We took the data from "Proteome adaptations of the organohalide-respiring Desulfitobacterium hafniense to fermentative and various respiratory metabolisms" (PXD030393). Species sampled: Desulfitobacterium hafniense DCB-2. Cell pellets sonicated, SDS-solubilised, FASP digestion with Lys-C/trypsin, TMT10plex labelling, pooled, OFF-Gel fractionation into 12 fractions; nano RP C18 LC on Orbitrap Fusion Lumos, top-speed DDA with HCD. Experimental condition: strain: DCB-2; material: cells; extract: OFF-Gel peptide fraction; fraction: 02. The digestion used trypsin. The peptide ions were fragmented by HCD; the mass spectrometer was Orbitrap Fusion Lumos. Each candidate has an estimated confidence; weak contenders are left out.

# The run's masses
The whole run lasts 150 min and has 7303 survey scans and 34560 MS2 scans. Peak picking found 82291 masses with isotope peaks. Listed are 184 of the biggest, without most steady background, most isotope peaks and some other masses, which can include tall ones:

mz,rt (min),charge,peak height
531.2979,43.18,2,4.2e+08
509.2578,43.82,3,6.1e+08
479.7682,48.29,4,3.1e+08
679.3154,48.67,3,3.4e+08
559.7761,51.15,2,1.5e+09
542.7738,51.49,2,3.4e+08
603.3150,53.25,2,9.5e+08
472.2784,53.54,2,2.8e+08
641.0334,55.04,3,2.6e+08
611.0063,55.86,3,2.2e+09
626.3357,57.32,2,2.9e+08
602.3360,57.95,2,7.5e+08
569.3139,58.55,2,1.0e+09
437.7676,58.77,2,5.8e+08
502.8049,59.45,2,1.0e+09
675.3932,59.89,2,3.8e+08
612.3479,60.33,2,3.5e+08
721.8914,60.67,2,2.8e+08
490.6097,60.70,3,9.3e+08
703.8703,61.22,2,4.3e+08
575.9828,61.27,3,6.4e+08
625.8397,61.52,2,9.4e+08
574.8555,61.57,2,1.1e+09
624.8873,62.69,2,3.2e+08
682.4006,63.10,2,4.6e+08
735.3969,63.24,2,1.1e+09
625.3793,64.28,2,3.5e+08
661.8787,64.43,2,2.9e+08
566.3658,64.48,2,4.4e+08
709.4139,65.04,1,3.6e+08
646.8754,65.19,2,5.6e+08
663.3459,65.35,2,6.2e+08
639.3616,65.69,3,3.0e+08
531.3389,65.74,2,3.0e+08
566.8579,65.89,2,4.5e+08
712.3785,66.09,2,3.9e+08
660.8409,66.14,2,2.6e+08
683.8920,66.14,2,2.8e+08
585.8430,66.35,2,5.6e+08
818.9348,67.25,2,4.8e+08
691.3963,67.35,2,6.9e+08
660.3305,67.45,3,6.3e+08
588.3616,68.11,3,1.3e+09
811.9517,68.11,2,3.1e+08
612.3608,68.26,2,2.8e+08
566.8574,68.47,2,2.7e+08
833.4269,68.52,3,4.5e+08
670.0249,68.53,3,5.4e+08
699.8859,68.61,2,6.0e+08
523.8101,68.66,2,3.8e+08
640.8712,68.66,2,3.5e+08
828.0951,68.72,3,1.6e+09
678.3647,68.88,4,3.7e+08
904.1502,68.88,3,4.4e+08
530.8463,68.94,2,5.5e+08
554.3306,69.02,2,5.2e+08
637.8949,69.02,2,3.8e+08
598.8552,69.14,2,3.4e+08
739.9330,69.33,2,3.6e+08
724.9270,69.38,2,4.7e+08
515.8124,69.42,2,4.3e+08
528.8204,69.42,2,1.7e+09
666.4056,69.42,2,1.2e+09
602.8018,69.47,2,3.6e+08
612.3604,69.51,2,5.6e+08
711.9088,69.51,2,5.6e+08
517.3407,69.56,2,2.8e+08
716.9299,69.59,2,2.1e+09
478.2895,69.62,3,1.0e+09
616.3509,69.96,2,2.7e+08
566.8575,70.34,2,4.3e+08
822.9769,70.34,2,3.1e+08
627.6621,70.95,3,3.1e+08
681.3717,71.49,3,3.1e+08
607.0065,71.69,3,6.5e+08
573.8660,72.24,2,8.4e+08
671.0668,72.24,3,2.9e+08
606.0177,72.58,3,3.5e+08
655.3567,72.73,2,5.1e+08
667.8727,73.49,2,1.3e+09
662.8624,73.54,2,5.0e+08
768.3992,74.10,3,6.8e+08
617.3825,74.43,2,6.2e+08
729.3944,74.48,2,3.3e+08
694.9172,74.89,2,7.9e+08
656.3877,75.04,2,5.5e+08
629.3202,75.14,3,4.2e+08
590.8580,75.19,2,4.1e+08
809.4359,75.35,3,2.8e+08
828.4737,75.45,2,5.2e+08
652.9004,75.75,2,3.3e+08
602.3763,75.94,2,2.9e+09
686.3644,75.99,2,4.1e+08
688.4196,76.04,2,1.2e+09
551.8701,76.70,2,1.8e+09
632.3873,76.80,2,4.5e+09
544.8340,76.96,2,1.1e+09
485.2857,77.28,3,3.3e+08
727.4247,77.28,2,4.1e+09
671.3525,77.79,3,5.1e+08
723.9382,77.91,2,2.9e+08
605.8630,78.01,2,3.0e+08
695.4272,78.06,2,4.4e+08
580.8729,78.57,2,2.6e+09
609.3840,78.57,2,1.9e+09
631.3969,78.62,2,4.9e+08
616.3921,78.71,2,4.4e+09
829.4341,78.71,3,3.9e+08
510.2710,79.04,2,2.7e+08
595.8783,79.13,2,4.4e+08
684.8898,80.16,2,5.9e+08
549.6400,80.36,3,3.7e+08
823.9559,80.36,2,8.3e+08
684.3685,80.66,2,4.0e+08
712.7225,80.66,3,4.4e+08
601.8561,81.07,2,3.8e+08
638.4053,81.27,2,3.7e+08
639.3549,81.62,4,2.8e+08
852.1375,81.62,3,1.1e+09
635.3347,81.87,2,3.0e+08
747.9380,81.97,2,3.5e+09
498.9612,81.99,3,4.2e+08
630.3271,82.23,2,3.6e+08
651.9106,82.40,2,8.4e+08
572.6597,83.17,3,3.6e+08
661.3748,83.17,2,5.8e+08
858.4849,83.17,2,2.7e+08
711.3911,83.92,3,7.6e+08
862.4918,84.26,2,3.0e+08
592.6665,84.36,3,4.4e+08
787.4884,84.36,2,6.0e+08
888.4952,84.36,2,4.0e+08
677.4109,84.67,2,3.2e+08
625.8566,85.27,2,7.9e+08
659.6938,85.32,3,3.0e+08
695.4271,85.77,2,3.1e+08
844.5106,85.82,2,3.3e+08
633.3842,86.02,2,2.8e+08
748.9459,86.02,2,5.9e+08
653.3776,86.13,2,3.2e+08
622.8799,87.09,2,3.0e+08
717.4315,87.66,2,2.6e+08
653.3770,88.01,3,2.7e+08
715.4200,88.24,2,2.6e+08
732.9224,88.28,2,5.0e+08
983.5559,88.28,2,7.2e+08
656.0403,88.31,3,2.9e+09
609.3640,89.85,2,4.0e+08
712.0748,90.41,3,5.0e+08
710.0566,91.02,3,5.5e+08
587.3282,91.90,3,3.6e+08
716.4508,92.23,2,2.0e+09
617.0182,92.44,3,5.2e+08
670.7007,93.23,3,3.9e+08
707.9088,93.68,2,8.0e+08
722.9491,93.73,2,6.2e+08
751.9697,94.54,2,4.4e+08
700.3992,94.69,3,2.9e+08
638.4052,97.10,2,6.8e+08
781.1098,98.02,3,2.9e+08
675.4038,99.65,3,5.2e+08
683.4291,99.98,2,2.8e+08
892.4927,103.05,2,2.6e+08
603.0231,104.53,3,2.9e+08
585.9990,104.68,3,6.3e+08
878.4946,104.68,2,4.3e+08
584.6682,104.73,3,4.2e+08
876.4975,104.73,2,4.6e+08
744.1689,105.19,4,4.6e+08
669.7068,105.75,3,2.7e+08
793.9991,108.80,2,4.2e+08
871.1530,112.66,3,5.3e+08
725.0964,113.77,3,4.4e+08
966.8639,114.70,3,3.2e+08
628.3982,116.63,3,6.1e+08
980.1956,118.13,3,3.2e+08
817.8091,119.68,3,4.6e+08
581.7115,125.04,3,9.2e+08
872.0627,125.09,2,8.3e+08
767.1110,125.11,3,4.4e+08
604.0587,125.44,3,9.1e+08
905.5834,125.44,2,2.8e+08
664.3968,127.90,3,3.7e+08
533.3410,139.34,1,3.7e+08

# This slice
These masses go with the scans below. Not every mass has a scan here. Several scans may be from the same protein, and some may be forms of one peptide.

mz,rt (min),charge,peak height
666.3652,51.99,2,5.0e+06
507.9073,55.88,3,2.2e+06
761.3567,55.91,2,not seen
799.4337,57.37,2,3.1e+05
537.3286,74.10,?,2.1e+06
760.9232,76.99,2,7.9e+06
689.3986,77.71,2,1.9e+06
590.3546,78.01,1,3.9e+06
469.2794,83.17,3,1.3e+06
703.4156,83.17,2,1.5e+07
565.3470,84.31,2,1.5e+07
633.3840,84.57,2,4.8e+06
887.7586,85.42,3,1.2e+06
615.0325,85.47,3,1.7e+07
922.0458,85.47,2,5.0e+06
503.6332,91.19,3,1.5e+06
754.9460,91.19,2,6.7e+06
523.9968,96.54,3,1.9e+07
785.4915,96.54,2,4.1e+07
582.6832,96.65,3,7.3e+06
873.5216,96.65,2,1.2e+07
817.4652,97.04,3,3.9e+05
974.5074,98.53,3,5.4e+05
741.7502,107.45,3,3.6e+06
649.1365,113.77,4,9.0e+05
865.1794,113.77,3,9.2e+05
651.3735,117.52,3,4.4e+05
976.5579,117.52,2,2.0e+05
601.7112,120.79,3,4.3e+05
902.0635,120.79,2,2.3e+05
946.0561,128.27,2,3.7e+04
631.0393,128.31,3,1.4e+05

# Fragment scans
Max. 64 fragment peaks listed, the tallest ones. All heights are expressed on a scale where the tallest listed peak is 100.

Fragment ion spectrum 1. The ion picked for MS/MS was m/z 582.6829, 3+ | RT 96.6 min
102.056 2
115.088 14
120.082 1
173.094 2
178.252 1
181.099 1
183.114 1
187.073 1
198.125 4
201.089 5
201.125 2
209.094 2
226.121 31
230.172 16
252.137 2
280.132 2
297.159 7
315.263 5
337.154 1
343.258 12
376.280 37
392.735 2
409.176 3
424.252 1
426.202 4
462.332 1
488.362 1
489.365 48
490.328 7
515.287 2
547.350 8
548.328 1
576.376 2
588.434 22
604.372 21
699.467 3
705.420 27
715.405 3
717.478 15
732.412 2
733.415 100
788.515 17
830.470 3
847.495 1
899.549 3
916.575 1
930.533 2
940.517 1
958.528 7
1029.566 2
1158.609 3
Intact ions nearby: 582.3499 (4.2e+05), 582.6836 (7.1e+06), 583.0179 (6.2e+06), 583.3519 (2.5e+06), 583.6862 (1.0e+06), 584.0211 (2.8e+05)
Peak labels:
y1+ +K(+229.16) 376.280
y2+ +L 489.365
y3+ +V 588.434
y4+ +E 717.478
y5+ +A 788.515
y6+ +Q 916.575
b1+ +(+229.16)-I 343.258
b2+ +F 490.328
b3+ +G 547.350
b4+ +G 604.372
b5+ +E 733.415
b6+ +P 830.470
b7+ +Q 958.528
b8+ +A 1029.566
b9+ +E 1158.609
y4-H2O+ 699.467
y6-NH3+ 899.549
b5-H2O+ 715.405
b7-H2O+ 940.517
a1+ 315.263
a2+ 462.332
a4+ 576.376
a5+ 705.420
a7+ 930.533
internal AE-CO 173.094
internal GE 187.073
internal PQ-CO 198.125
internal AE 201.089
internal PQ 226.121
internal PQA 297.159
internal EPQA 426.202
immonium E 102.056
immonium F 120.082
intact tag 230.172
Top hit: (+229.16)-IFGGEPQAEVLK(+229.16)
Estimated probability: 99%
Source protein: Cytoplasmic chaperone TorD family protein (Dhaf_4691, B8FXT7)

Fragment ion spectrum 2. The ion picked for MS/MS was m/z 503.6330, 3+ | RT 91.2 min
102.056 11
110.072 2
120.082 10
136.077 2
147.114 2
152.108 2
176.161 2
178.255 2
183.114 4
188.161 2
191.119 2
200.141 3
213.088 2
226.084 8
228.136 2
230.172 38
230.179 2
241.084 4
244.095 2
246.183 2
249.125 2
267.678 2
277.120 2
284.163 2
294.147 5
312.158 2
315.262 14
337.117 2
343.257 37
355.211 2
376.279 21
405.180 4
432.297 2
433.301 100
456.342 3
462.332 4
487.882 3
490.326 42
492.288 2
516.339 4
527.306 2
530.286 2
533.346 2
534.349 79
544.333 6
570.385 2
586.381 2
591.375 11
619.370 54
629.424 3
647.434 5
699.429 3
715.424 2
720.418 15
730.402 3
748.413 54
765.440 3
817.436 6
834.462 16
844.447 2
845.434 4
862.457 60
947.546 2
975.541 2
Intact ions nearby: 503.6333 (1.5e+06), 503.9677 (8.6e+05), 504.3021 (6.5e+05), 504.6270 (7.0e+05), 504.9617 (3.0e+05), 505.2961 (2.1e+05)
Peak labels:
y1+ +K(+229.16) 376.279
y2+ +G 433.301
y3+ +T 534.349
y3++ 267.678
y4+ +L 647.434
b1+ +(+229.16)-I 343.257
b2+ +F 490.326
b3+ +E 619.370
b4+ +E 748.413
b5+ +N 862.457
b6+ +L 975.541
y3-H2O+ 516.339
y4-H2O+ 629.424
b4-H2O+ 730.402
b5-H2O+ 844.447
b5-NH3+ 845.434
a1+ 315.262
a2+ 462.332
a3+ 591.375
a4+ 720.418
a5+ 834.462
a6+ 947.546
internal NL-CO 200.141
internal EN-H2O 226.084
internal NL 228.136
internal EN 244.095
internal FE-CO 249.125
internal FE 277.120
immonium E 102.056
immonium F 120.082
intact tag 230.172
Top hit: (+229.16)-IFEENLTGK(+229.16)
Estimated probability: 99%
Source protein: Transcriptional regulator, GntR family (Dhaf_0194, B8FZH9)

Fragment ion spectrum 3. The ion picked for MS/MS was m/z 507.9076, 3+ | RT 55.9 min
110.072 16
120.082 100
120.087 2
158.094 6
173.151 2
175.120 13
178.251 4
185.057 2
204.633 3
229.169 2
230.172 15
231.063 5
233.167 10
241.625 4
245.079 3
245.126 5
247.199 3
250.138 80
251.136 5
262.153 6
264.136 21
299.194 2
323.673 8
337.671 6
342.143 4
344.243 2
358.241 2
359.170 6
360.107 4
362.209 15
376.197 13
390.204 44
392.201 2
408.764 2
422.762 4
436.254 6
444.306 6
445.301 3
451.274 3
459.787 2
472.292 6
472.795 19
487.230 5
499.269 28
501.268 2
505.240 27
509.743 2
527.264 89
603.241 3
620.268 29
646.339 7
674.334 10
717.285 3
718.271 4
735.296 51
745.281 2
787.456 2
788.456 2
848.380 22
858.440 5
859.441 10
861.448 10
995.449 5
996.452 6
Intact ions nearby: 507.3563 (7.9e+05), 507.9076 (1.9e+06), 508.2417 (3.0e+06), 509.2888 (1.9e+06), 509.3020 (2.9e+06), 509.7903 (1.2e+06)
Peak labels:
y1+ +R 175.120
y2+ +S 262.153
y3+ +N 376.197
y4+ +E 505.240
y5+ +D 620.268
y6+ +D 735.296
y7+ +I 848.380
y8+ +F 995.449
b1+ +(+229.16)-C(+57.02) 390.204
b2+ +H 527.264
b2++ 264.136
b3+ +F 674.334
b3++ 337.671
y1-NH3+ 158.094
y2-NH3+ 245.126
y3-NH3+ 359.170
y4-H2O+ 487.230
y5-NH3+ 603.241
y6-H2O+ 717.285
y6-NH3+ 718.271
a1+ 362.209
a2+ 499.269
a3+ 646.339
internal DD 231.063
internal DE 245.079
internal DDE 360.107
immonium H 110.072
immonium F 120.082
intact tag 230.172
y8+ isotope 996.452
Top hit: (+229.16)-C(+57.02)HFIDDENSR
Estimated probability: 99%
Source protein: Probable D-serine dehydratase (dsdA, Q24WR0)

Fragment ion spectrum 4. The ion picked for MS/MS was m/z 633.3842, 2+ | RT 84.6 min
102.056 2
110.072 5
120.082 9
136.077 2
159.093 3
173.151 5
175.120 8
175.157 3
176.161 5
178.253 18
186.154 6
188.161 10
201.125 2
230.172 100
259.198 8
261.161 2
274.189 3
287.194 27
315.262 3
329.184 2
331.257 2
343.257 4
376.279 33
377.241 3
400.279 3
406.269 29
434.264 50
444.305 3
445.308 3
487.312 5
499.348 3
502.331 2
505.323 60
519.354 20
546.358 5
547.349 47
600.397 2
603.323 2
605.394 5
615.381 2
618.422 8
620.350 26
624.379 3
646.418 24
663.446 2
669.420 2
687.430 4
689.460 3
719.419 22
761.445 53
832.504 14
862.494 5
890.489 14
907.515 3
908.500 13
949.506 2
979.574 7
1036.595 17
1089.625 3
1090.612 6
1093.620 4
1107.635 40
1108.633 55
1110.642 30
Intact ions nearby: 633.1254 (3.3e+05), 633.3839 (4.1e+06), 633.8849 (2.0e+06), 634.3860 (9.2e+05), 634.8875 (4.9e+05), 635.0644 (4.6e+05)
Peak labels:
y1+ +K(+229.16) 376.279
y2+ +E 505.323
y3+ +D 620.350
y4+ +V 719.419
y5+ +L 832.504
y6+ +F 979.574
b1+ +(+229.16)-G 287.194
b2+ +F 434.264
b3+ +L 547.349
b4+ +V 646.418
b5+ +D 761.445
b6+ +E 890.489
y2-H2O+ 487.312
y3-NH3+ 603.323
a1+ 259.198
a2+ 406.269
a3+ 519.354
a4+ 618.422
a6+ 862.494
precursor-H2O++ 624.379
internal FL 261.161
immonium E 102.056
immonium F 120.082
intact tag 230.172
Top hit: (+229.16)-GFLVDEK(+229.16)
Estimated probability: 99%
Source protein: Isoleucine--tRNA ligase (ileS, B8FT35)

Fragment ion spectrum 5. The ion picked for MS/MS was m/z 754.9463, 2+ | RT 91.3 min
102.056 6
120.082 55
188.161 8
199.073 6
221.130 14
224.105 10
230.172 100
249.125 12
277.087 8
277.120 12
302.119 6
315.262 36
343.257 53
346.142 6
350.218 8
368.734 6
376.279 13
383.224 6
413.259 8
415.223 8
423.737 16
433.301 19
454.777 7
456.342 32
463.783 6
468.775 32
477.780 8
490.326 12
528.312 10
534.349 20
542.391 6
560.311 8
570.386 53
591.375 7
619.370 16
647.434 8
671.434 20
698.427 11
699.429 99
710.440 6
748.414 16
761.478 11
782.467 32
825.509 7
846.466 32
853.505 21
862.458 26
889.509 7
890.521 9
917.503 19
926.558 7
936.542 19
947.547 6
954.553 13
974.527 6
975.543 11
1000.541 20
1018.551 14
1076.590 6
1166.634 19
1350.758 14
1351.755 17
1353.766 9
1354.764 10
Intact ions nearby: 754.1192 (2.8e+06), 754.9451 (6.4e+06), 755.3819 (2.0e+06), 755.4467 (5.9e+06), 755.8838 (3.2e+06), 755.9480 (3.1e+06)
Same neutral mass as scan 2, in a different charge state and at about the same time. Recurring here: that scan's b3+, b4+, b5+, b6+, y1+, y2+, y3+ and y4+.
Peak labels:
y1+ +K(+229.16) 376.279
y2+ +G 433.301
y3+ +T 534.349
y4+ +L 647.434
y5+ +N 761.478
y6+ +E 890.521
y8+ +FE 1166.634
b1+ +(+229.16)-I 343.257
b2+ +F 490.326
b3+ +E 619.370
b4+ +E 748.414
b5+ +N 862.458
b6+ +L 975.543
b7+ +T 1076.590
a1+ 315.262
a3+ 591.375
a6+ 947.547
immonium E 102.056
immonium F 120.082
intact tag 230.172
Top hit: (+229.16)-IFEENLTGK(+229.16)
Estimated probability: 99%
Source protein: Transcriptional regulator, GntR family (Dhaf_0194, B8FZH9)

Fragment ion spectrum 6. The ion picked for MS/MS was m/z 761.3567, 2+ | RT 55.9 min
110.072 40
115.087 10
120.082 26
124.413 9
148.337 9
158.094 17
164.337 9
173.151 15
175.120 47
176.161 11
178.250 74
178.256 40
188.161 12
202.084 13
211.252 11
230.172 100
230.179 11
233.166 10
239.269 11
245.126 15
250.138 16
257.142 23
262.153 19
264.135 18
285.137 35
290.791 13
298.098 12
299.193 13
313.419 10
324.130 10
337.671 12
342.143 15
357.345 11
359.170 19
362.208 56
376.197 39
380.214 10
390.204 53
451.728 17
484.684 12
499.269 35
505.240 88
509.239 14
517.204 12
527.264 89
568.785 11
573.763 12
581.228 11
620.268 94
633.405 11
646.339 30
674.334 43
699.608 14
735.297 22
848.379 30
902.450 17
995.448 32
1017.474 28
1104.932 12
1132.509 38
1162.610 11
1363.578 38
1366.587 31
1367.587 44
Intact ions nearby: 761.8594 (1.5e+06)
Same neutral mass as scan 3, in a different charge state and at about the same time. Shared peaks include scan 3's y1+, y2+, y3+, y4+, y5+, y6+, y7+ and y8+.
Peak labels:
y1+ +R 175.120
y2+ +S 262.153
y3+ +N 376.197
y4+ +E 505.240
y5+ +D 620.268
y6+ +D 735.297
y7+ +I 848.379
y8+ +F 995.448
y9+ +H 1132.509
b1+ +(+229.16)-C(+57.02) 390.204
b2+ +H 527.264
b3+ +F 674.334
b5+ +ID 902.450
b5++ 451.728
b6+ +D 1017.474
b6++ 509.239
b7++ +E 573.763
y1-NH3+ 158.094
y2-NH3+ 245.126
y3-NH3+ 359.170
a1+ 362.208
a2+ 499.269
a3+ 646.339
internal NS 202.084
internal HF-CO 257.142
internal HF 285.137
immonium H 110.072
immonium F 120.082
intact tag 230.172
Top hit: (+229.16)-C(+57.02)HFIDDENSR
Estimated probability: 99%
Source protein: Probable D-serine dehydratase (dsdA, Q24WR0)

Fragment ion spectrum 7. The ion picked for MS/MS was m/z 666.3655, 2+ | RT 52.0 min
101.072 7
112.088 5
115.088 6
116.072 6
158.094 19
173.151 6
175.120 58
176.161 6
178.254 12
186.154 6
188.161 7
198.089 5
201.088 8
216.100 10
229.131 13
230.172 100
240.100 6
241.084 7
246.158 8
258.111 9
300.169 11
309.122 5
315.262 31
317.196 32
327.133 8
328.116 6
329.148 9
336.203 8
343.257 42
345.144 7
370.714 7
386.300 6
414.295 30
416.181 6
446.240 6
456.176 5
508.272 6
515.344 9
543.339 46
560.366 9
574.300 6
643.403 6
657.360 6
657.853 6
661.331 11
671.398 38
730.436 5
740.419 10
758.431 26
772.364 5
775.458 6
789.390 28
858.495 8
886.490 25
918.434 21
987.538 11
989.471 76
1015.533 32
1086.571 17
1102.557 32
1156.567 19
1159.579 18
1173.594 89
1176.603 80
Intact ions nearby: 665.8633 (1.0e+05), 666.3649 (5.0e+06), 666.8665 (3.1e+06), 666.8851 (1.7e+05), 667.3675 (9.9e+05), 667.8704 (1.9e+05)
Peak labels:
y1+ +R 175.120
y2+ +A 246.158
y3+ +A 317.196
y4+ +E 446.240
y5+ +Q 574.300
y6+ +S 661.331
y7+ +Q 789.390
y8+ +E 918.434
y9+ +A 989.471
b1+ +(+229.16)-L 343.257
b2+ +A 414.295
b3+ +E 543.339
b4+ +Q 671.398
b5+ +S 758.431
b6+ +Q 886.490
b7+ +E 1015.533
b8+ +A 1086.571
y1-NH3+ 158.094
y2-NH3+ 229.131
y3-NH3+ 300.169
y7-NH3+ 772.364
b5-H2O+ 740.419
a1+ 315.262
a2+ 386.300
a3+ 515.344
a4+ 643.403
a5+ 730.436
a6+ 858.495
a7+ 987.538
precursor-H2O++ 657.360
precursor-NH3++ 657.853
internal QS-H2O 198.089
internal AE 201.088
internal QS 216.100
internal EQ-H2O 240.100
internal EQ 258.111
internal EQS-H2O 327.133
internal AEQ 329.148
internal EQS 345.144
internal AEQS 416.181
immonium Q 101.072
immonium R-NH3 112.088
intact tag 230.172
Top hit: (+229.16)-LAEQSQEAAR
Estimated probability: 99%
Source protein: Methyl-accepting chemotaxis sensory transducer (Dhaf_0529, B8FUV0)

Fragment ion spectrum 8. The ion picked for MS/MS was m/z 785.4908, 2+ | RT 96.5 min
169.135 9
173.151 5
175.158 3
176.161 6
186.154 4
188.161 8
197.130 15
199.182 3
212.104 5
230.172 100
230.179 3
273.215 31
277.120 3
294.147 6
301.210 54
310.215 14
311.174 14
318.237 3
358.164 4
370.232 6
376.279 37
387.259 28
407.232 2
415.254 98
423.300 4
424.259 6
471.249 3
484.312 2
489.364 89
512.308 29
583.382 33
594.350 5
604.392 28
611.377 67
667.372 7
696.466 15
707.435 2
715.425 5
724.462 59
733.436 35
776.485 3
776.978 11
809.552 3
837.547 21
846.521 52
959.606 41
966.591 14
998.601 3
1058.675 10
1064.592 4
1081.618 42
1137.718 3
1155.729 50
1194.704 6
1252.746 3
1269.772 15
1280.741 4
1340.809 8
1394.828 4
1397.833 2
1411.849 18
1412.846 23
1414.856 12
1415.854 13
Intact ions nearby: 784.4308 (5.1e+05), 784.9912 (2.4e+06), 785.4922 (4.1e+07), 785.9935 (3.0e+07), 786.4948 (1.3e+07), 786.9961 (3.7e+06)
Peak labels:
y1+ +K(+229.16) 376.279
y2+ +L 489.364
y3+ +D 604.392
y4+ +E 733.436
y5+ +I 846.521
y6+ +I 959.606
y7+ +V 1058.675
y8+ +P 1155.729
y9+ +N 1269.772
b1+ +(+229.16)-A 301.210
b2+ +N 415.254
b3+ +P 512.308
b4+ +V 611.377
b5+ +I 724.462
b6+ +I 837.547
b7+ +E 966.591
b8+ +D 1081.618
b9+ +L 1194.704
y4-H2O+ 715.425
y8-H2O+ 1137.718
y9-NH3+ 1252.746
b4-NH3+ 594.350
b5-NH3+ 707.435
b8-NH3+ 1064.592
a1+ 273.215
a2+ 387.259
a3+ 484.312
a4+ 583.382
a5+ 696.466
a6+ 809.552
precursor-H2O++ 776.485
precursor-NH3++ 776.978
internal PV-CO 169.135
internal PV 197.130
internal NP 212.104
internal PVI 310.215
internal NPV 311.174
internal IED 358.164
internal PVII 423.300
internal NPVI 424.259
internal IIED 471.249
internal PVIIED 667.372
intact tag 230.172
Top hit: (+229.16)-ANPVIIEDLK(+229.16)
Estimated probability: 99%
Source protein: Isoleucine--tRNA ligase (ileS, B8FT35)

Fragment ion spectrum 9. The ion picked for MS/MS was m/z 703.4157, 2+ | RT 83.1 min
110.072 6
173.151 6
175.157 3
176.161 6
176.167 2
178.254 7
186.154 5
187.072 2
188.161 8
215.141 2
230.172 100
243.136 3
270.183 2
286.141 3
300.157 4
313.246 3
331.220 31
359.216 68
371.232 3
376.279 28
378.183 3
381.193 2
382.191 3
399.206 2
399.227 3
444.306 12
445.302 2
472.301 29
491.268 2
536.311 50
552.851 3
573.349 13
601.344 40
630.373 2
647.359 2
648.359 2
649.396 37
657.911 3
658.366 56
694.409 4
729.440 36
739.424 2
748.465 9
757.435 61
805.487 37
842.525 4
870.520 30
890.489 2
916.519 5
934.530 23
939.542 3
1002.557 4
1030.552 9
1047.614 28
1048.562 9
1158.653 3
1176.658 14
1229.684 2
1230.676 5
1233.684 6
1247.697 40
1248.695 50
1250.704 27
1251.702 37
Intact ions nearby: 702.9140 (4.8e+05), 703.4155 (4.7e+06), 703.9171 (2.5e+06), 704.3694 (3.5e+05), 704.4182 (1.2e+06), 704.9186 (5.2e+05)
Peak labels:
y1+ +K(+229.16) 376.279
y2+ +C(+57.02) 536.311
y3+ +I 649.396
y4+ +V 748.465
y5+ +G 805.487
y6+ +E 934.530
y7+ +L 1047.614
b1+ +(+229.16)-E 359.216
b2+ +L 472.301
b3+ +E 601.344
b4+ +G 658.366
b5+ +V 757.435
b6+ +I 870.520
b7+ +C(+57.02) 1030.552
y6-H2O+ 916.519
b5-H2O+ 739.424
a1+ 331.220
a2+ 444.306
a3+ 573.349
a4+ 630.373
a5+ 729.440
a6+ 842.525
a7+ 1002.557
precursor-H2O++ 694.409
internal EG 187.072
internal LE-CO 215.141
internal LE 243.136
internal GVI 270.183
internal EGV 286.141
internal LEG 300.157
internal LEGV 399.227
intact tag 230.172
Top hit: (+229.16)-ELEGVIC(+57.02)K(+229.16)
Estimated probability: 99%
Source protein: Isoleucine--tRNA ligase (ileS, B8FT35)

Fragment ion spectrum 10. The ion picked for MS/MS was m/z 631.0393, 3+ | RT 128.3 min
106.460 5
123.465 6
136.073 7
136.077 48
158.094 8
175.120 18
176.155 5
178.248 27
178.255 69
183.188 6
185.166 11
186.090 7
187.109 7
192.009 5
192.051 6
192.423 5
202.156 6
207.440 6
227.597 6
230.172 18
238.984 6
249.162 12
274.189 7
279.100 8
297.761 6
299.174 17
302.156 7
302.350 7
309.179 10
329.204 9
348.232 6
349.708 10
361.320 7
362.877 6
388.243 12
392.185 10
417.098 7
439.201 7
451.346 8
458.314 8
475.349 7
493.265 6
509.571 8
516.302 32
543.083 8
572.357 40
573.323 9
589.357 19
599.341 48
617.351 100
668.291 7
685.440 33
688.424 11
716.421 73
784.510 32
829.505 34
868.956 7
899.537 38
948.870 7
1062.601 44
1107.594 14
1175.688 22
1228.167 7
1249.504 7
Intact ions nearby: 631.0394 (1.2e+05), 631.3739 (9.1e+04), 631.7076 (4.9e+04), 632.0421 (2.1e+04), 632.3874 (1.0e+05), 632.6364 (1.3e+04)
Peak labels:
y1+ +R 175.120
y2+ +V 274.189
y4+ +AL 458.314
y5+ +N 572.357
y6+ +L 685.440
y7+ +V 784.510
y8+ +D 899.537
y9+ +Y 1062.601
y10+ +L 1175.688
b2+ +(+229.16)-AS 388.243
b3+ +Q 516.302
b4+ +T 617.351
b5+ +V 716.421
b6+ +L 829.505
b8+ +YD 1107.594
y1-NH3+ 158.094
b4-H2O+ 599.341
a4+ 589.357
a5+ 688.424
internal NA 186.090
internal YD 279.100
internal LNA 299.174
internal LYD 392.185
immonium Y 136.077
intact tag 230.172
Top hit: (+229.16)-ASQTVLYDVLNALVR
Estimated probability: 99%
Source protein: Isoleucine--tRNA ligase (ileS, B8FT35)

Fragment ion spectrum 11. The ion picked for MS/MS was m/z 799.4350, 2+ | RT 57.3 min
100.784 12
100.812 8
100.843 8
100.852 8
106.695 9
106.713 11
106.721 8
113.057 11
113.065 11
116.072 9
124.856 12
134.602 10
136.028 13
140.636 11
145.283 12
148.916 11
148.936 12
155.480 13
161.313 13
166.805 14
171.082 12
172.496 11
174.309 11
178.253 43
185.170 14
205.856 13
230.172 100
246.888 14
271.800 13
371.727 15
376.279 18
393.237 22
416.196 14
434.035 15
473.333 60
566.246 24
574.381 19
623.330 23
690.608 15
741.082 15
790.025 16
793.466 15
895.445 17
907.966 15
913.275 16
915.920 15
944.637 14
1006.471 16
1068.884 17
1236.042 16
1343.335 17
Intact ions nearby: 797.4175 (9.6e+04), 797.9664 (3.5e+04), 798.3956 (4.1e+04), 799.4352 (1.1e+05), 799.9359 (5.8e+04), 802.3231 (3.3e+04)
Peak labels: no assignments
Top hit: no peptide assigned

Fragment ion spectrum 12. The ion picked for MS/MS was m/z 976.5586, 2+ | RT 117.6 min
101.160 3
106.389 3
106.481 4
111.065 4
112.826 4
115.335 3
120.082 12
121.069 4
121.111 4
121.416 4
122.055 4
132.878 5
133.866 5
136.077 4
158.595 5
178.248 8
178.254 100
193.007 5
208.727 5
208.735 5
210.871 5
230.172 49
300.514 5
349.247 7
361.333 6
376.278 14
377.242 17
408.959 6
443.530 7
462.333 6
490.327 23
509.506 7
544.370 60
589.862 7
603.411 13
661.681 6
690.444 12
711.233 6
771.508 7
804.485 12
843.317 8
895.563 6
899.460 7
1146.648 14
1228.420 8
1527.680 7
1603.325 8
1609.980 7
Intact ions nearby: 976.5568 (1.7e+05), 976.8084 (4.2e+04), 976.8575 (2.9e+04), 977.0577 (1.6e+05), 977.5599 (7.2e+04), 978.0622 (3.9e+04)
Peak labels:
y1+ +K(+229.16) 376.278
y3+ +PA 544.370
b1+ +(+229.16)-F 377.242
b2+ +L 490.327
b3+ +L 603.411
b4+ +S 690.444
b5+ +N 804.485
b8+ +LND 1146.648
a1+ 349.247
a2+ 462.333
immonium F 120.082
intact tag 230.172
Top hit: (+229.16)-FLLSNLNDFDPAK(+229.16)
Estimated probability: 99%
Source protein: Isoleucine--tRNA ligase (ileS, B8FT35)

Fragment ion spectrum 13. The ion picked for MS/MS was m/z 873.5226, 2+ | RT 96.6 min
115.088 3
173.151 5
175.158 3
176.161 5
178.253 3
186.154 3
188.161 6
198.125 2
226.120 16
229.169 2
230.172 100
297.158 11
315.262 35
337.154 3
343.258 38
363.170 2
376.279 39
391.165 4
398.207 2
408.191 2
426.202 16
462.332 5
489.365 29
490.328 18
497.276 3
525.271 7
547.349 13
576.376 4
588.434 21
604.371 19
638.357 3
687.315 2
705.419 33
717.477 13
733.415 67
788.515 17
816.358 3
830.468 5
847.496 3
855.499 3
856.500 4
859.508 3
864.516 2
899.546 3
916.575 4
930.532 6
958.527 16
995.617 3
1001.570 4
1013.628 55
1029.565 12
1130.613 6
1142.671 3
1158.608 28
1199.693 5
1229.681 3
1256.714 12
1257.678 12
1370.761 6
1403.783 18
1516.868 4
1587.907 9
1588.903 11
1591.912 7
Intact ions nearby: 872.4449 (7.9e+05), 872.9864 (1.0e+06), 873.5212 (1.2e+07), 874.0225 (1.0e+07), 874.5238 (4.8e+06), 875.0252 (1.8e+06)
Same neutral mass as scan 1, at another charge and at about the same time. The peaks in common include that scan's b8+, b9+, y1+, y2+, y3+, y4+, y5+ and y6+.
Peak labels:
y1+ +K(+229.16) 376.279
y2+ +L 489.365
y3+ +V 588.434
y4+ +E 717.477
y5+ +A 788.515
y6+ +Q 916.575
y7+ +P 1013.628
y8+ +E 1142.671
y9+ +G 1199.693
y10+ +G 1256.714
y11+ +F 1403.783
b1+ +(+229.16)-I 343.258
b2+ +F 490.328
b3+ +G 547.349
b4+ +G 604.371
b5+ +E 733.415
b6+ +P 830.468
b7+ +Q 958.527
b8+ +A 1029.565
b9+ +E 1158.608
b10+ +V 1257.678
b11+ +L 1370.761
y6-NH3+ 899.546
y7-H2O+ 995.617
a1+ 315.262
a2+ 462.332
a4+ 576.376
a5+ 705.419
a7+ 930.532
a8+ 1001.570
a9+ 1130.613
a10+ 1229.681
precursor-H2O++ 864.516
internal PQ-CO 198.125
internal PQ 226.120
internal PQA 297.158
internal FGGE 391.165
internal EPQA 426.202
internal PQAEV 525.271
internal PQAEVL 638.357
intact tag 230.172
Top hit: (+229.16)-IFGGEPQAEVLK(+229.16)
Estimated probability: 99%
Source protein: Cytoplasmic chaperone TorD family protein (Dhaf_4691, B8FXT7)

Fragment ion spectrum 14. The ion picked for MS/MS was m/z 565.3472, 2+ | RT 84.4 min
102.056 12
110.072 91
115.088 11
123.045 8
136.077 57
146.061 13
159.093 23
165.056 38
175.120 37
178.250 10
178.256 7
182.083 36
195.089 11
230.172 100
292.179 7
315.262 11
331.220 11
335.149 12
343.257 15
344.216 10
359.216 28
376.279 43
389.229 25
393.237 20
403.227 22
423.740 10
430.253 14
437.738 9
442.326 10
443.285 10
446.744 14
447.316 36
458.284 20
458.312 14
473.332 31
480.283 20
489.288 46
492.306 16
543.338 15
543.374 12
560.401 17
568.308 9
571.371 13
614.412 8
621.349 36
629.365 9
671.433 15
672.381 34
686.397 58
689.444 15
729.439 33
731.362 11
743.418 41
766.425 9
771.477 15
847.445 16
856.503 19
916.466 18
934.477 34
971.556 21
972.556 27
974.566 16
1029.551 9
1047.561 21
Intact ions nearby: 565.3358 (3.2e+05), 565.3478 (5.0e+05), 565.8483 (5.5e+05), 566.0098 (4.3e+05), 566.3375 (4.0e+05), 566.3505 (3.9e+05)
Peak labels:
y1+ +R 175.120
y4+ +ALV 458.312
y7+ +AIE 771.477
b1+ +(+229.16)-E 359.216
b2+ +A 430.253
b3+ +I 543.338
b4+ +E 672.381
b5+ +A 743.418
b6+ +L 856.503
a1+ 331.220
immonium E 102.056
intact tag 230.172
Top hit: (+229.16)-EAIEALVR
Estimated probability: 99%
Source protein: Transcriptional regulator, GntR family (Dhaf_0194, B8FZH9)

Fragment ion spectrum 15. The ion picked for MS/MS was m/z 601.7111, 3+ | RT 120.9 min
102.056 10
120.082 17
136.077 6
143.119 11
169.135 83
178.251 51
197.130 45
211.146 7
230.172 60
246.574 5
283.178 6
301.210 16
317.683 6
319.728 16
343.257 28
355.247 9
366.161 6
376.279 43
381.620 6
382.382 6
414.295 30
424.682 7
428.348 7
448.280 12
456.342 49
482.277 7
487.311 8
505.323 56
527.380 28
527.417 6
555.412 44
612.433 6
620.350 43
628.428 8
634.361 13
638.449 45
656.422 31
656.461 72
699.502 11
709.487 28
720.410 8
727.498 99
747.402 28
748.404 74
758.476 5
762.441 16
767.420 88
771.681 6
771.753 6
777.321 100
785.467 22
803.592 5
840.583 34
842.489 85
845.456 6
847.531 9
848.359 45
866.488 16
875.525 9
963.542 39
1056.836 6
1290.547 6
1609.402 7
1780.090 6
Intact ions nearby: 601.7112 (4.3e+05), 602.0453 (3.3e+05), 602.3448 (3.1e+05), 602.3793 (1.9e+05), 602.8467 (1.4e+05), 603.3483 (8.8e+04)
Peak labels:
y1+ +K(+229.16) 376.279
y2+ +E 505.323
y3+ +D 620.350
y4+ +F 767.420
y5+ +V 866.488
y6+ +P 963.542
y6++ 482.277
b1+ +(+229.16)-L 343.257
b2+ +L 456.342
b3+ +V 555.412
b4+ +T 656.461
b5+ +A 727.498
b6+ +I 840.583
y2-H2O+ 487.311
b4-H2O+ 638.449
b5-H2O+ 709.487
a2+ 428.348
a3+ 527.417
a5+ 699.502
internal PV-CO 169.135
internal PV 197.130
internal IP 211.146
immonium E 102.056
immonium F 120.082
intact tag 230.172
Top hit: (+229.16)-LLVTAIPVFDEK(+229.16)
Estimated probability: 99%
Source protein: Putative sigma54 specific transcriptional regulator (Dhaf_4873, B8G0D1)

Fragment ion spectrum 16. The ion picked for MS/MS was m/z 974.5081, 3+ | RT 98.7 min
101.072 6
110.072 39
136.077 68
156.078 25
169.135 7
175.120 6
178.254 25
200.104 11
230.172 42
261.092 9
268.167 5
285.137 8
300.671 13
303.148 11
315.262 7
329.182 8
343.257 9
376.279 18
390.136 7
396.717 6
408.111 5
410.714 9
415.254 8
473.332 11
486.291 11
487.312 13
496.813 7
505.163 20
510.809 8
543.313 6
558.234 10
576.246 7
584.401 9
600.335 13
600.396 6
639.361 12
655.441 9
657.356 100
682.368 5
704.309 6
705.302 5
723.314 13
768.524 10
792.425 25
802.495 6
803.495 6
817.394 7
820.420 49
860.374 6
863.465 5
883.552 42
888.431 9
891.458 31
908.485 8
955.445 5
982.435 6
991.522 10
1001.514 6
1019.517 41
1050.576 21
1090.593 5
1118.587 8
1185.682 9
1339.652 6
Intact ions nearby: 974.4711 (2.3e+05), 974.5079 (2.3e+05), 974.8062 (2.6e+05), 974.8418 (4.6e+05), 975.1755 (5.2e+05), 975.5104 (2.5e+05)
Peak labels:
y1+ +R 175.120
b1+ +(+229.16)-L 343.257
b3+ +LQ 584.401
b4+ +A 655.441
b5+ +L 768.524
b6+ +D 883.552
b7++ +H 510.809
b10++ +AEG 639.361
y8-CH4SO+ 682.368
y12-CH4SO+ 1050.576
y14-CH4SO+ 1339.652
a1+ 315.262
immonium Q 101.072
immonium H 110.072
intact tag 230.172
Top hit: (+229.16)-LLQALDHAEGIQC(+57.02)EPSALAGM(+15.99)AGPAR
Estimated probability: 90%
Source protein: Probable D-serine dehydratase (dsdA, Q24WR0)

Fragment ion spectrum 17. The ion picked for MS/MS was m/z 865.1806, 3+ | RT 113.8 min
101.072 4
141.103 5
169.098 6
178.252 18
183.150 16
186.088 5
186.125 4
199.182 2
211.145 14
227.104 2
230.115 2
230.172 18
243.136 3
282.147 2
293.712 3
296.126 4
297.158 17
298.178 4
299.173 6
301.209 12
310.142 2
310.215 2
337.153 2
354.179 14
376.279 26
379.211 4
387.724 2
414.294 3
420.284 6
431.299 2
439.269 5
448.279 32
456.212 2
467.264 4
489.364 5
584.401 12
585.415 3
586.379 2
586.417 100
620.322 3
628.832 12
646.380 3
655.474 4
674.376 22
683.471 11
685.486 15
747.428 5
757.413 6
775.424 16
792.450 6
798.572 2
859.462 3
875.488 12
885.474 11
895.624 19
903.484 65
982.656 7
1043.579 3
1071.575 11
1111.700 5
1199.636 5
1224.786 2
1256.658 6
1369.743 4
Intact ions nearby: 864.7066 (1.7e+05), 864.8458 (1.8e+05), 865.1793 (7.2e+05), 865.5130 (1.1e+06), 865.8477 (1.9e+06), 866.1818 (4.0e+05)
Peak labels:
y1+ +K(+229.16) 376.279
y2+ +I 489.364
y3+ +P 586.417
y3++ 293.712
y4+ +V 685.486
y5+ +I 798.572
y6+ +P 895.624
y7+ +S 982.656
y8+ +E 1111.700
y9+ +I 1224.786
b1+ +(+229.16)-A 301.209
b2+ +F 448.279
b4+ +PE 674.376
b5+ +T 775.424
b6+ +Q 903.484
b8+ +PA 1071.575
b9+ +Q 1199.636
b10+ +G 1256.658
b11+ +L 1369.743
b5-H2O+ 757.413
b6-H2O+ 885.474
a2+ 420.284
a4+ 646.380
a5+ 747.428
a6+ 875.488
a8+ 1043.579
internal PA-CO 141.103
internal PA 169.098
internal PI-CO 183.150
internal QG 186.088
internal PI 211.145
internal PE 227.104
internal TQ 230.115
internal IE 243.136
internal QPA 297.158
internal SPI 298.178
internal QGL 299.173
internal PIV 310.215
internal PAQG 354.179
internal PETQ 456.212
internal PAQGL 467.264
immonium Q 101.072
intact tag 230.172
Top hit: (+229.16)-AFPETQPAQGLIESPIVPIK(+229.16)
Estimated probability: 99%
Source protein: Probable D-serine dehydratase (dsdA, Q24WR0)

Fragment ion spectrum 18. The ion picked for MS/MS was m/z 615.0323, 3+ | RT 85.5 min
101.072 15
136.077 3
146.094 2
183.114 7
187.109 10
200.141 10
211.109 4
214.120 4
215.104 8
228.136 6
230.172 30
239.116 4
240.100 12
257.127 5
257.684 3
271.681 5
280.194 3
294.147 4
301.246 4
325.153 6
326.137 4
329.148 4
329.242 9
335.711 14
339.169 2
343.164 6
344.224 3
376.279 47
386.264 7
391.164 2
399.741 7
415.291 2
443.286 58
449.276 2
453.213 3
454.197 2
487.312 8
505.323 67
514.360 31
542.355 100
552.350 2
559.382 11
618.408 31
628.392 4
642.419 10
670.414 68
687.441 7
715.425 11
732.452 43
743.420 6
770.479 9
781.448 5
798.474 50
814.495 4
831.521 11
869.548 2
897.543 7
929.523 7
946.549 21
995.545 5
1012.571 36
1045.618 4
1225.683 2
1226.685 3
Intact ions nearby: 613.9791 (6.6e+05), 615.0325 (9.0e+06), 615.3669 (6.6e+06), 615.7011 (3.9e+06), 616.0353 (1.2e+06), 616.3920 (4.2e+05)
Peak labels:
y1+ +K(+229.16) 376.279
y2+ +E 505.323
y3+ +L 618.408
y4+ +N 732.452
y5+ +V 831.521
y6+ +D 946.549
y7+ +V 1045.618
b1+ +(+229.16)-V 329.242
b2+ +G 386.264
b3+ +G 443.286
b4+ +V 542.355
b5+ +Q 670.414
b6+ +Q 798.474
b7+ +V 897.543
b8+ +D 1012.571
b10+ +VN 1225.683
y2-H2O+ 487.312
y4-NH3+ 715.425
y5-NH3+ 814.495
y6-NH3+ 929.523
b6-NH3+ 781.448
b8-NH3+ 995.545
a1+ 301.246
a3+ 415.291
a4+ 514.360
a5+ 642.419
a6+ 770.479
a7+ 869.548
internal VD-CO 187.109
internal VQ-CO 200.141
internal VN 214.120
internal VD 215.104
internal VQ 228.136
internal QQ 257.127
internal DVN 329.148
internal QVD 343.164
immonium Q 101.072
intact tag 230.172
b10+ isotope 1226.685
Top hit: (+229.16)-VGGVQQVDVNLEK(+229.16)
Estimated probability: 99%
Source protein: Copper ion binding protein (Dhaf_3726, B8FRI2)

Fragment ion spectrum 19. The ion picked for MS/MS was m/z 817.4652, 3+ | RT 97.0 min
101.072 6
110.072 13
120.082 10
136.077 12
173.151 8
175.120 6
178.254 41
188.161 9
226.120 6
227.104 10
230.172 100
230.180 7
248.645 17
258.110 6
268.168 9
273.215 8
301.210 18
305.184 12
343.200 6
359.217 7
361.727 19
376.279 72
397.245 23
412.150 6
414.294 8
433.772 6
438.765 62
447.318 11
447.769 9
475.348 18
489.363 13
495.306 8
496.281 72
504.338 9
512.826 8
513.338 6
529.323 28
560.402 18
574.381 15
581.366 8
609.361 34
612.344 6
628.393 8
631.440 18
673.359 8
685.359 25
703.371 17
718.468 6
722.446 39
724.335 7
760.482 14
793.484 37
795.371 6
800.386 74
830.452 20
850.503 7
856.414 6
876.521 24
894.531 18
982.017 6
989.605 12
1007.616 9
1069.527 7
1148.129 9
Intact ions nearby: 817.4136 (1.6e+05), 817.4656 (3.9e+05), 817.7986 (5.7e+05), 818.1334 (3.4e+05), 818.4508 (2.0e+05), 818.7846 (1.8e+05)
Peak labels: no assignments
Top hit: no reliable match

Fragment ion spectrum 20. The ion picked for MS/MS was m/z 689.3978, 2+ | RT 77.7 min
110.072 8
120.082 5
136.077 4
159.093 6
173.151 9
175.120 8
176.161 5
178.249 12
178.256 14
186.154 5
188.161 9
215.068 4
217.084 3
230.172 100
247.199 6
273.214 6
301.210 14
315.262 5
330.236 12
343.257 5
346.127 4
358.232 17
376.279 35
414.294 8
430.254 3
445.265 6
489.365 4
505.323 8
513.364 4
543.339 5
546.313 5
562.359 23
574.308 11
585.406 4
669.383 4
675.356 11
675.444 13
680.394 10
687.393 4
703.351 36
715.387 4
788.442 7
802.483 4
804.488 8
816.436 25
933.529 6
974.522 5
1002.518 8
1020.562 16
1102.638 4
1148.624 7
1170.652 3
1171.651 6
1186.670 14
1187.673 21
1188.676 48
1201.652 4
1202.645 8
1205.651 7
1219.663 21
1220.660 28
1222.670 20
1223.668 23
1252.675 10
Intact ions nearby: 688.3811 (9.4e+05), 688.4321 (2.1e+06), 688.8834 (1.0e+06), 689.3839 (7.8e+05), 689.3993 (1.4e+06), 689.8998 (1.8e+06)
Peak labels:
y1+ +K(+229.16) 376.279
y2+ +W 562.359
y3+ +L 675.444
y4+ +E 804.488
y5+ +E 933.529
y6+ +S 1020.562
b1+ +(+229.16)-Q 358.232
b2+ +S 445.265
b3+ +E 574.308
b4+ +E 703.351
b5+ +L 816.436
b6+ +W 1002.518
a1+ 330.236
a3+ 546.313
a4+ 675.356
a5+ 788.442
a6+ 974.522
precursor-H2O++ 680.394
internal SEE 346.127
immonium W 159.093
intact tag 230.172
Top hit: (+229.16)-QSEELWK(+229.16)
Estimated probability: 99%
Source protein: Uncharacterized protein (Dhaf_3547, B8FQA4)

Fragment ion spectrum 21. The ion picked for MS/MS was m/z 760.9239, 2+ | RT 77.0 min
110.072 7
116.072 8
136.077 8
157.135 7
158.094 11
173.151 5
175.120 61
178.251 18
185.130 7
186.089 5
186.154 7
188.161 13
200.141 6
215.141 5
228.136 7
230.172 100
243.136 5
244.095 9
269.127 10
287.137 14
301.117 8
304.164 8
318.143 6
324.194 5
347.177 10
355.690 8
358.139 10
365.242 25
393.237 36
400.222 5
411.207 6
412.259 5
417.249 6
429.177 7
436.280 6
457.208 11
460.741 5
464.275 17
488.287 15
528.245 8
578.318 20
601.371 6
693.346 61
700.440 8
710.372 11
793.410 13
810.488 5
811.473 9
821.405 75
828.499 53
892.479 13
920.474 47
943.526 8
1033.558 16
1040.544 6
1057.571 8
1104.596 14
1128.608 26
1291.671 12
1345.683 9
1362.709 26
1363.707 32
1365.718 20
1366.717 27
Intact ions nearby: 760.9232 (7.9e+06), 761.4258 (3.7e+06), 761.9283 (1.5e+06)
Peak labels:
y1+ +R 175.120
y2+ +E 304.164
y3+ +I 417.249
y4+ +A 488.287
y5+ +I 601.371
y6+ +V 700.440
y7+ +Q 828.499
y8+ +D 943.526
y9+ +N 1057.571
y10+ +A 1128.608
b1+ +(+229.16)-Y 393.237
b2+ +A 464.275
b3+ +N 578.318
b4+ +D 693.346
b5+ +Q 821.405
b6+ +V 920.474
b7+ +I 1033.558
b8+ +A 1104.596
y1-NH3+ 158.094
y2-NH3+ 287.137
y3-NH3+ 400.222
y7-H2O+ 810.488
y7-NH3+ 811.473
y9-NH3+ 1040.544
a1+ 365.242
a2+ 436.280
a5+ 793.410
a6+ 892.479
internal IA-CO 157.135
internal IA 185.130
internal AN 186.089
internal QV-CO 200.141
internal IE-CO 215.141
internal QV 228.136
internal IE 243.136
internal DQ 244.095
internal AND 301.117
internal NDQ 358.139
internal QVIA 412.259
internal ANDQ 429.177
internal NDQV 457.208
immonium Y 136.077
intact tag 230.172
Top hit: (+229.16)-YANDQVIAIER
Estimated probability: 99%
Source protein: Transcriptional regulator, GntR family (Dhaf_0194, B8FZH9)

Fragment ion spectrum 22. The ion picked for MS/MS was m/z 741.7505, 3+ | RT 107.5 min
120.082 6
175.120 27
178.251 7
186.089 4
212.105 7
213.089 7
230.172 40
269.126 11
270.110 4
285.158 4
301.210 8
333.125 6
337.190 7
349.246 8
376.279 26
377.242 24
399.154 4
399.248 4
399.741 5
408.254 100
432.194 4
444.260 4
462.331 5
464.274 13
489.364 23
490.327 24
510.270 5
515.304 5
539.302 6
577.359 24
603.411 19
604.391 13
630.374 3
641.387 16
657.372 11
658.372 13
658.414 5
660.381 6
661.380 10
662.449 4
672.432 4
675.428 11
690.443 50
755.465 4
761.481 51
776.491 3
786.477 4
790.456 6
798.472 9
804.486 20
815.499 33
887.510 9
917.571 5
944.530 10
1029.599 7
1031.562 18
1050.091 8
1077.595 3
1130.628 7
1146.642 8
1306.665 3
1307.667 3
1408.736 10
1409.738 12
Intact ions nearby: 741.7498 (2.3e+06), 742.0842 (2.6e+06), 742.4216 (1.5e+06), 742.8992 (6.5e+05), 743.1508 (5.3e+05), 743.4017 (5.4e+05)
Compared with scan 12, this peptide measures about 271.13 Da heavier. Shared peaks include scan 12's b1+, b2+, b3+, b4+, b5+ and b8+. Shifted by that mass: scan 12's y3+ to 815.499 (y5+ here).
Peak labels:
y1+ +R 175.120
y5+ 815.499
y5++ 408.254
y7+ +FD 1077.595
y7++ 539.302
y9+ +ND 1306.665
b1+ +(+229.16)-F 377.242
b2+ +L 490.327
b3+ +L 603.411
b4+ +S 690.443
b5+ +N 804.486
b6+ +L 917.571
b8+ +ND 1146.642
b10+ +FD 1408.736
y5-NH3+ 798.472
y5-H2O++ 399.248
y5-NH3++ 399.741
b4-H2O+ 672.432
b5-H2O+ 786.477
a1+ 349.246
a2+ 462.331
a4+ 662.449
a5+ 776.491
internal DP 213.089
internal DPAK(+229.16) 641.387
immonium F 120.082
intact tag 230.172
y9+ isotope 1307.667
b10+ isotope 1409.738
Top hit: (+229.16)-FLLSNLNDFDPAK(+229.16)DR
Estimated probability: 99%
Source protein: Isoleucine--tRNA ligase (ileS, B8FT35)

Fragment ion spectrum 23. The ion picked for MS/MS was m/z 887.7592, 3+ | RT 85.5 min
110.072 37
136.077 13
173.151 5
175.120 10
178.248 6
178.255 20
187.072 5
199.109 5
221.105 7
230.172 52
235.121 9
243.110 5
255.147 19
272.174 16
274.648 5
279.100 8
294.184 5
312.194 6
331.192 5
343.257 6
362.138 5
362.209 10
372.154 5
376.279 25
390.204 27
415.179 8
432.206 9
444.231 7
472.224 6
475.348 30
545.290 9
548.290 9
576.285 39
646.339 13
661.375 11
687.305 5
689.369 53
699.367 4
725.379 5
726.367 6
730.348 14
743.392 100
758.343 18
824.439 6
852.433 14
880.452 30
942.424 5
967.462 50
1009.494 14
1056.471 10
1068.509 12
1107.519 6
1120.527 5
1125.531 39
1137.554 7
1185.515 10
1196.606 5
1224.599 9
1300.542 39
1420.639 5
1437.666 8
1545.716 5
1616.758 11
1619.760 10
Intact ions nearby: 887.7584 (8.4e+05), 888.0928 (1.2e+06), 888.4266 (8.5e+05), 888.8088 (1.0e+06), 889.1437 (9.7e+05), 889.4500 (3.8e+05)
Peak labels:
y1+ +R 175.120
y2+ +P 272.174
y3+ +C(+57.02) 432.206
y4+ +L 545.290
y5+ +T 646.339
y6+ +P 743.392
y7+ +H 880.452
y8+ +E 1009.494
y9+ +Q 1137.554
y12+ +GEN 1437.666
b1+ +(+229.16)-C(+57.02) 390.204
b2+ +W 576.285
b3+ +I 689.369
b4+ +Y 852.433
b5+ +D 967.462
b6+ +T 1068.509
b7+ +G 1125.531
b8+ +V 1224.599
y2-NH3+ 255.147
y3-NH3+ 415.179
y6-H2O+ 725.379
y6-NH3+ 726.367
y9-NH3+ 1120.527
y12-NH3+ 1420.639
b7-H2O+ 1107.519
a1+ 362.209
a2+ 548.290
a3+ 661.375
a4+ 824.439
a8+ 1196.606
internal GE 187.072
internal PT 199.109
internal HP 235.121
internal NQ 243.110
internal YD 279.100
internal PTL-H2O 294.184
internal PTL 312.194
internal ENQ 372.154
internal PTLC(+57.02) 472.224
immonium H 110.072
immonium Y 136.077
intact tag 230.172
Top hit: (+229.16)-C(+57.02)WIYDTGVGENQEHPTLC(+57.02)PR
Estimated probability: 99%
Source protein: Isoleucine--tRNA ligase (ileS, B8FT35)

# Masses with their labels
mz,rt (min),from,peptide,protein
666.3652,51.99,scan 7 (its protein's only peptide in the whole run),(+229.16)-LAEQSQEAAR,Methyl-accepting chemotaxis sensory transducer (B8FUV0) (rests on one peptide)
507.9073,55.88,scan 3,(+229.16)-C(+57.02)HFIDDENSR,dsdA
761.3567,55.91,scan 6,(+229.16)-C(+57.02)HFIDDENSR,dsdA
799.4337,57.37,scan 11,unlabelled,-
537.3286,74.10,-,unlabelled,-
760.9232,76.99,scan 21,(+229.16)-YANDQVIAIER,"Transcriptional regulator, GntR family (B8FZH9)"
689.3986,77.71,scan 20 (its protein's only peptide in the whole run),(+229.16)-QSEELWK(+229.16),Uncharacterized protein (B8FQA4) (rests on one peptide)
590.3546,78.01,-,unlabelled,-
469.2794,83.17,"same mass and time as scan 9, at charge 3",(+229.16)-ELEGVIC(+57.02)K(+229.16),ileS
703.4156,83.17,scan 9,(+229.16)-ELEGVIC(+57.02)K(+229.16),ileS
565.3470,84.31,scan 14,(+229.16)-EAIEALVR,"Transcriptional regulator, GntR family (B8FZH9)"
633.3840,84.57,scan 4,(+229.16)-GFLVDEK(+229.16),ileS
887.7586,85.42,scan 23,(+229.16)-C(+57.02)WIYDTGVGENQEHPTLC(+57.02)PR,ileS
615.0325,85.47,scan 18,(+229.16)-VGGVQQVDVNLEK(+229.16),Copper ion binding protein (B8FRI2)
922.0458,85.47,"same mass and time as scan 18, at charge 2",(+229.16)-VGGVQQVDVNLEK(+229.16),Copper ion binding protein (B8FRI2)
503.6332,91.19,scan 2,(+229.16)-IFEENLTGK(+229.16),"Transcriptional regulator, GntR family (B8FZH9)"
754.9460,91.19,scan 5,(+229.16)-IFEENLTGK(+229.16),"Transcriptional regulator, GntR family (B8FZH9)"
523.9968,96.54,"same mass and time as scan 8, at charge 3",(+229.16)-ANPVIIEDLK(+229.16),ileS
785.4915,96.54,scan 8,(+229.16)-ANPVIIEDLK(+229.16),ileS
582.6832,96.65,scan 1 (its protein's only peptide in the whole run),(+229.16)-IFGGEPQAEVLK(+229.16),Cytoplasmic chaperone TorD family protein (B8FXT7) (rests on one peptide)
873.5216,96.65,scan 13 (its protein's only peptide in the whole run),(+229.16)-IFGGEPQAEVLK(+229.16),Cytoplasmic chaperone TorD family protein (B8FXT7) (rests on one peptide)
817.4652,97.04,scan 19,unlabelled,-
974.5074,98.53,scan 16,(+229.16)-LLQALDHAEGIQC(+57.02)EPSALAGM(+15.99)AGPAR,dsdA
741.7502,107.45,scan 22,(+229.16)-FLLSNLNDFDPAK(+229.16)DR,ileS
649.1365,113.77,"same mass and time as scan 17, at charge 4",(+229.16)-AFPETQPAQGLIESPIVPIK(+229.16),dsdA
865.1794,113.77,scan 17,(+229.16)-AFPETQPAQGLIESPIVPIK(+229.16),dsdA
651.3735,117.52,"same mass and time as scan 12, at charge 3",(+229.16)-FLLSNLNDFDPAK(+229.16),ileS
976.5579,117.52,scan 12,(+229.16)-FLLSNLNDFDPAK(+229.16),ileS
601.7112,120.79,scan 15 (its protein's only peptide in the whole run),(+229.16)-LLVTAIPVFDEK(+229.16),Putative sigma54 specific transcriptional regulator (B8G0D1) (rests on one peptide)
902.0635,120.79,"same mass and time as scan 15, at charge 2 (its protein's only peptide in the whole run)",(+229.16)-LLVTAIPVFDEK(+229.16),Putative sigma54 specific transcriptional regulator (B8G0D1) (rests on one peptide)
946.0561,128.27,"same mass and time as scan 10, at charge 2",(+229.16)-ASQTVLYDVLNALVR,ileS
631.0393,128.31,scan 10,(+229.16)-ASQTVLYDVLNALVR,ileS

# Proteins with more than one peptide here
- Scans 2, 5, 14 and 21: 3 peptides of Transcriptional regulator, GntR family (Dhaf_0194, B8FZH9). These scans cover residues 23-31, 51-58 and 132-142 of its 238 residues.
- Scans 3, 6, 16 and 17: 3 peptides of Probable D-serine dehydratase (dsdA, Q24WR0). These scans cover residues 66-85, 233-242 and 371-396 of its 444 residues.
- Scans 4, 8, 9, 10, 12, 22 and 23: 7 peptides of Isoleucine--tRNA ligase (ileS, B8FT35). These scans cover residues 291-298, 369-378, 585-591, 653-667, 739-753 and 895-914 of its 922 residues.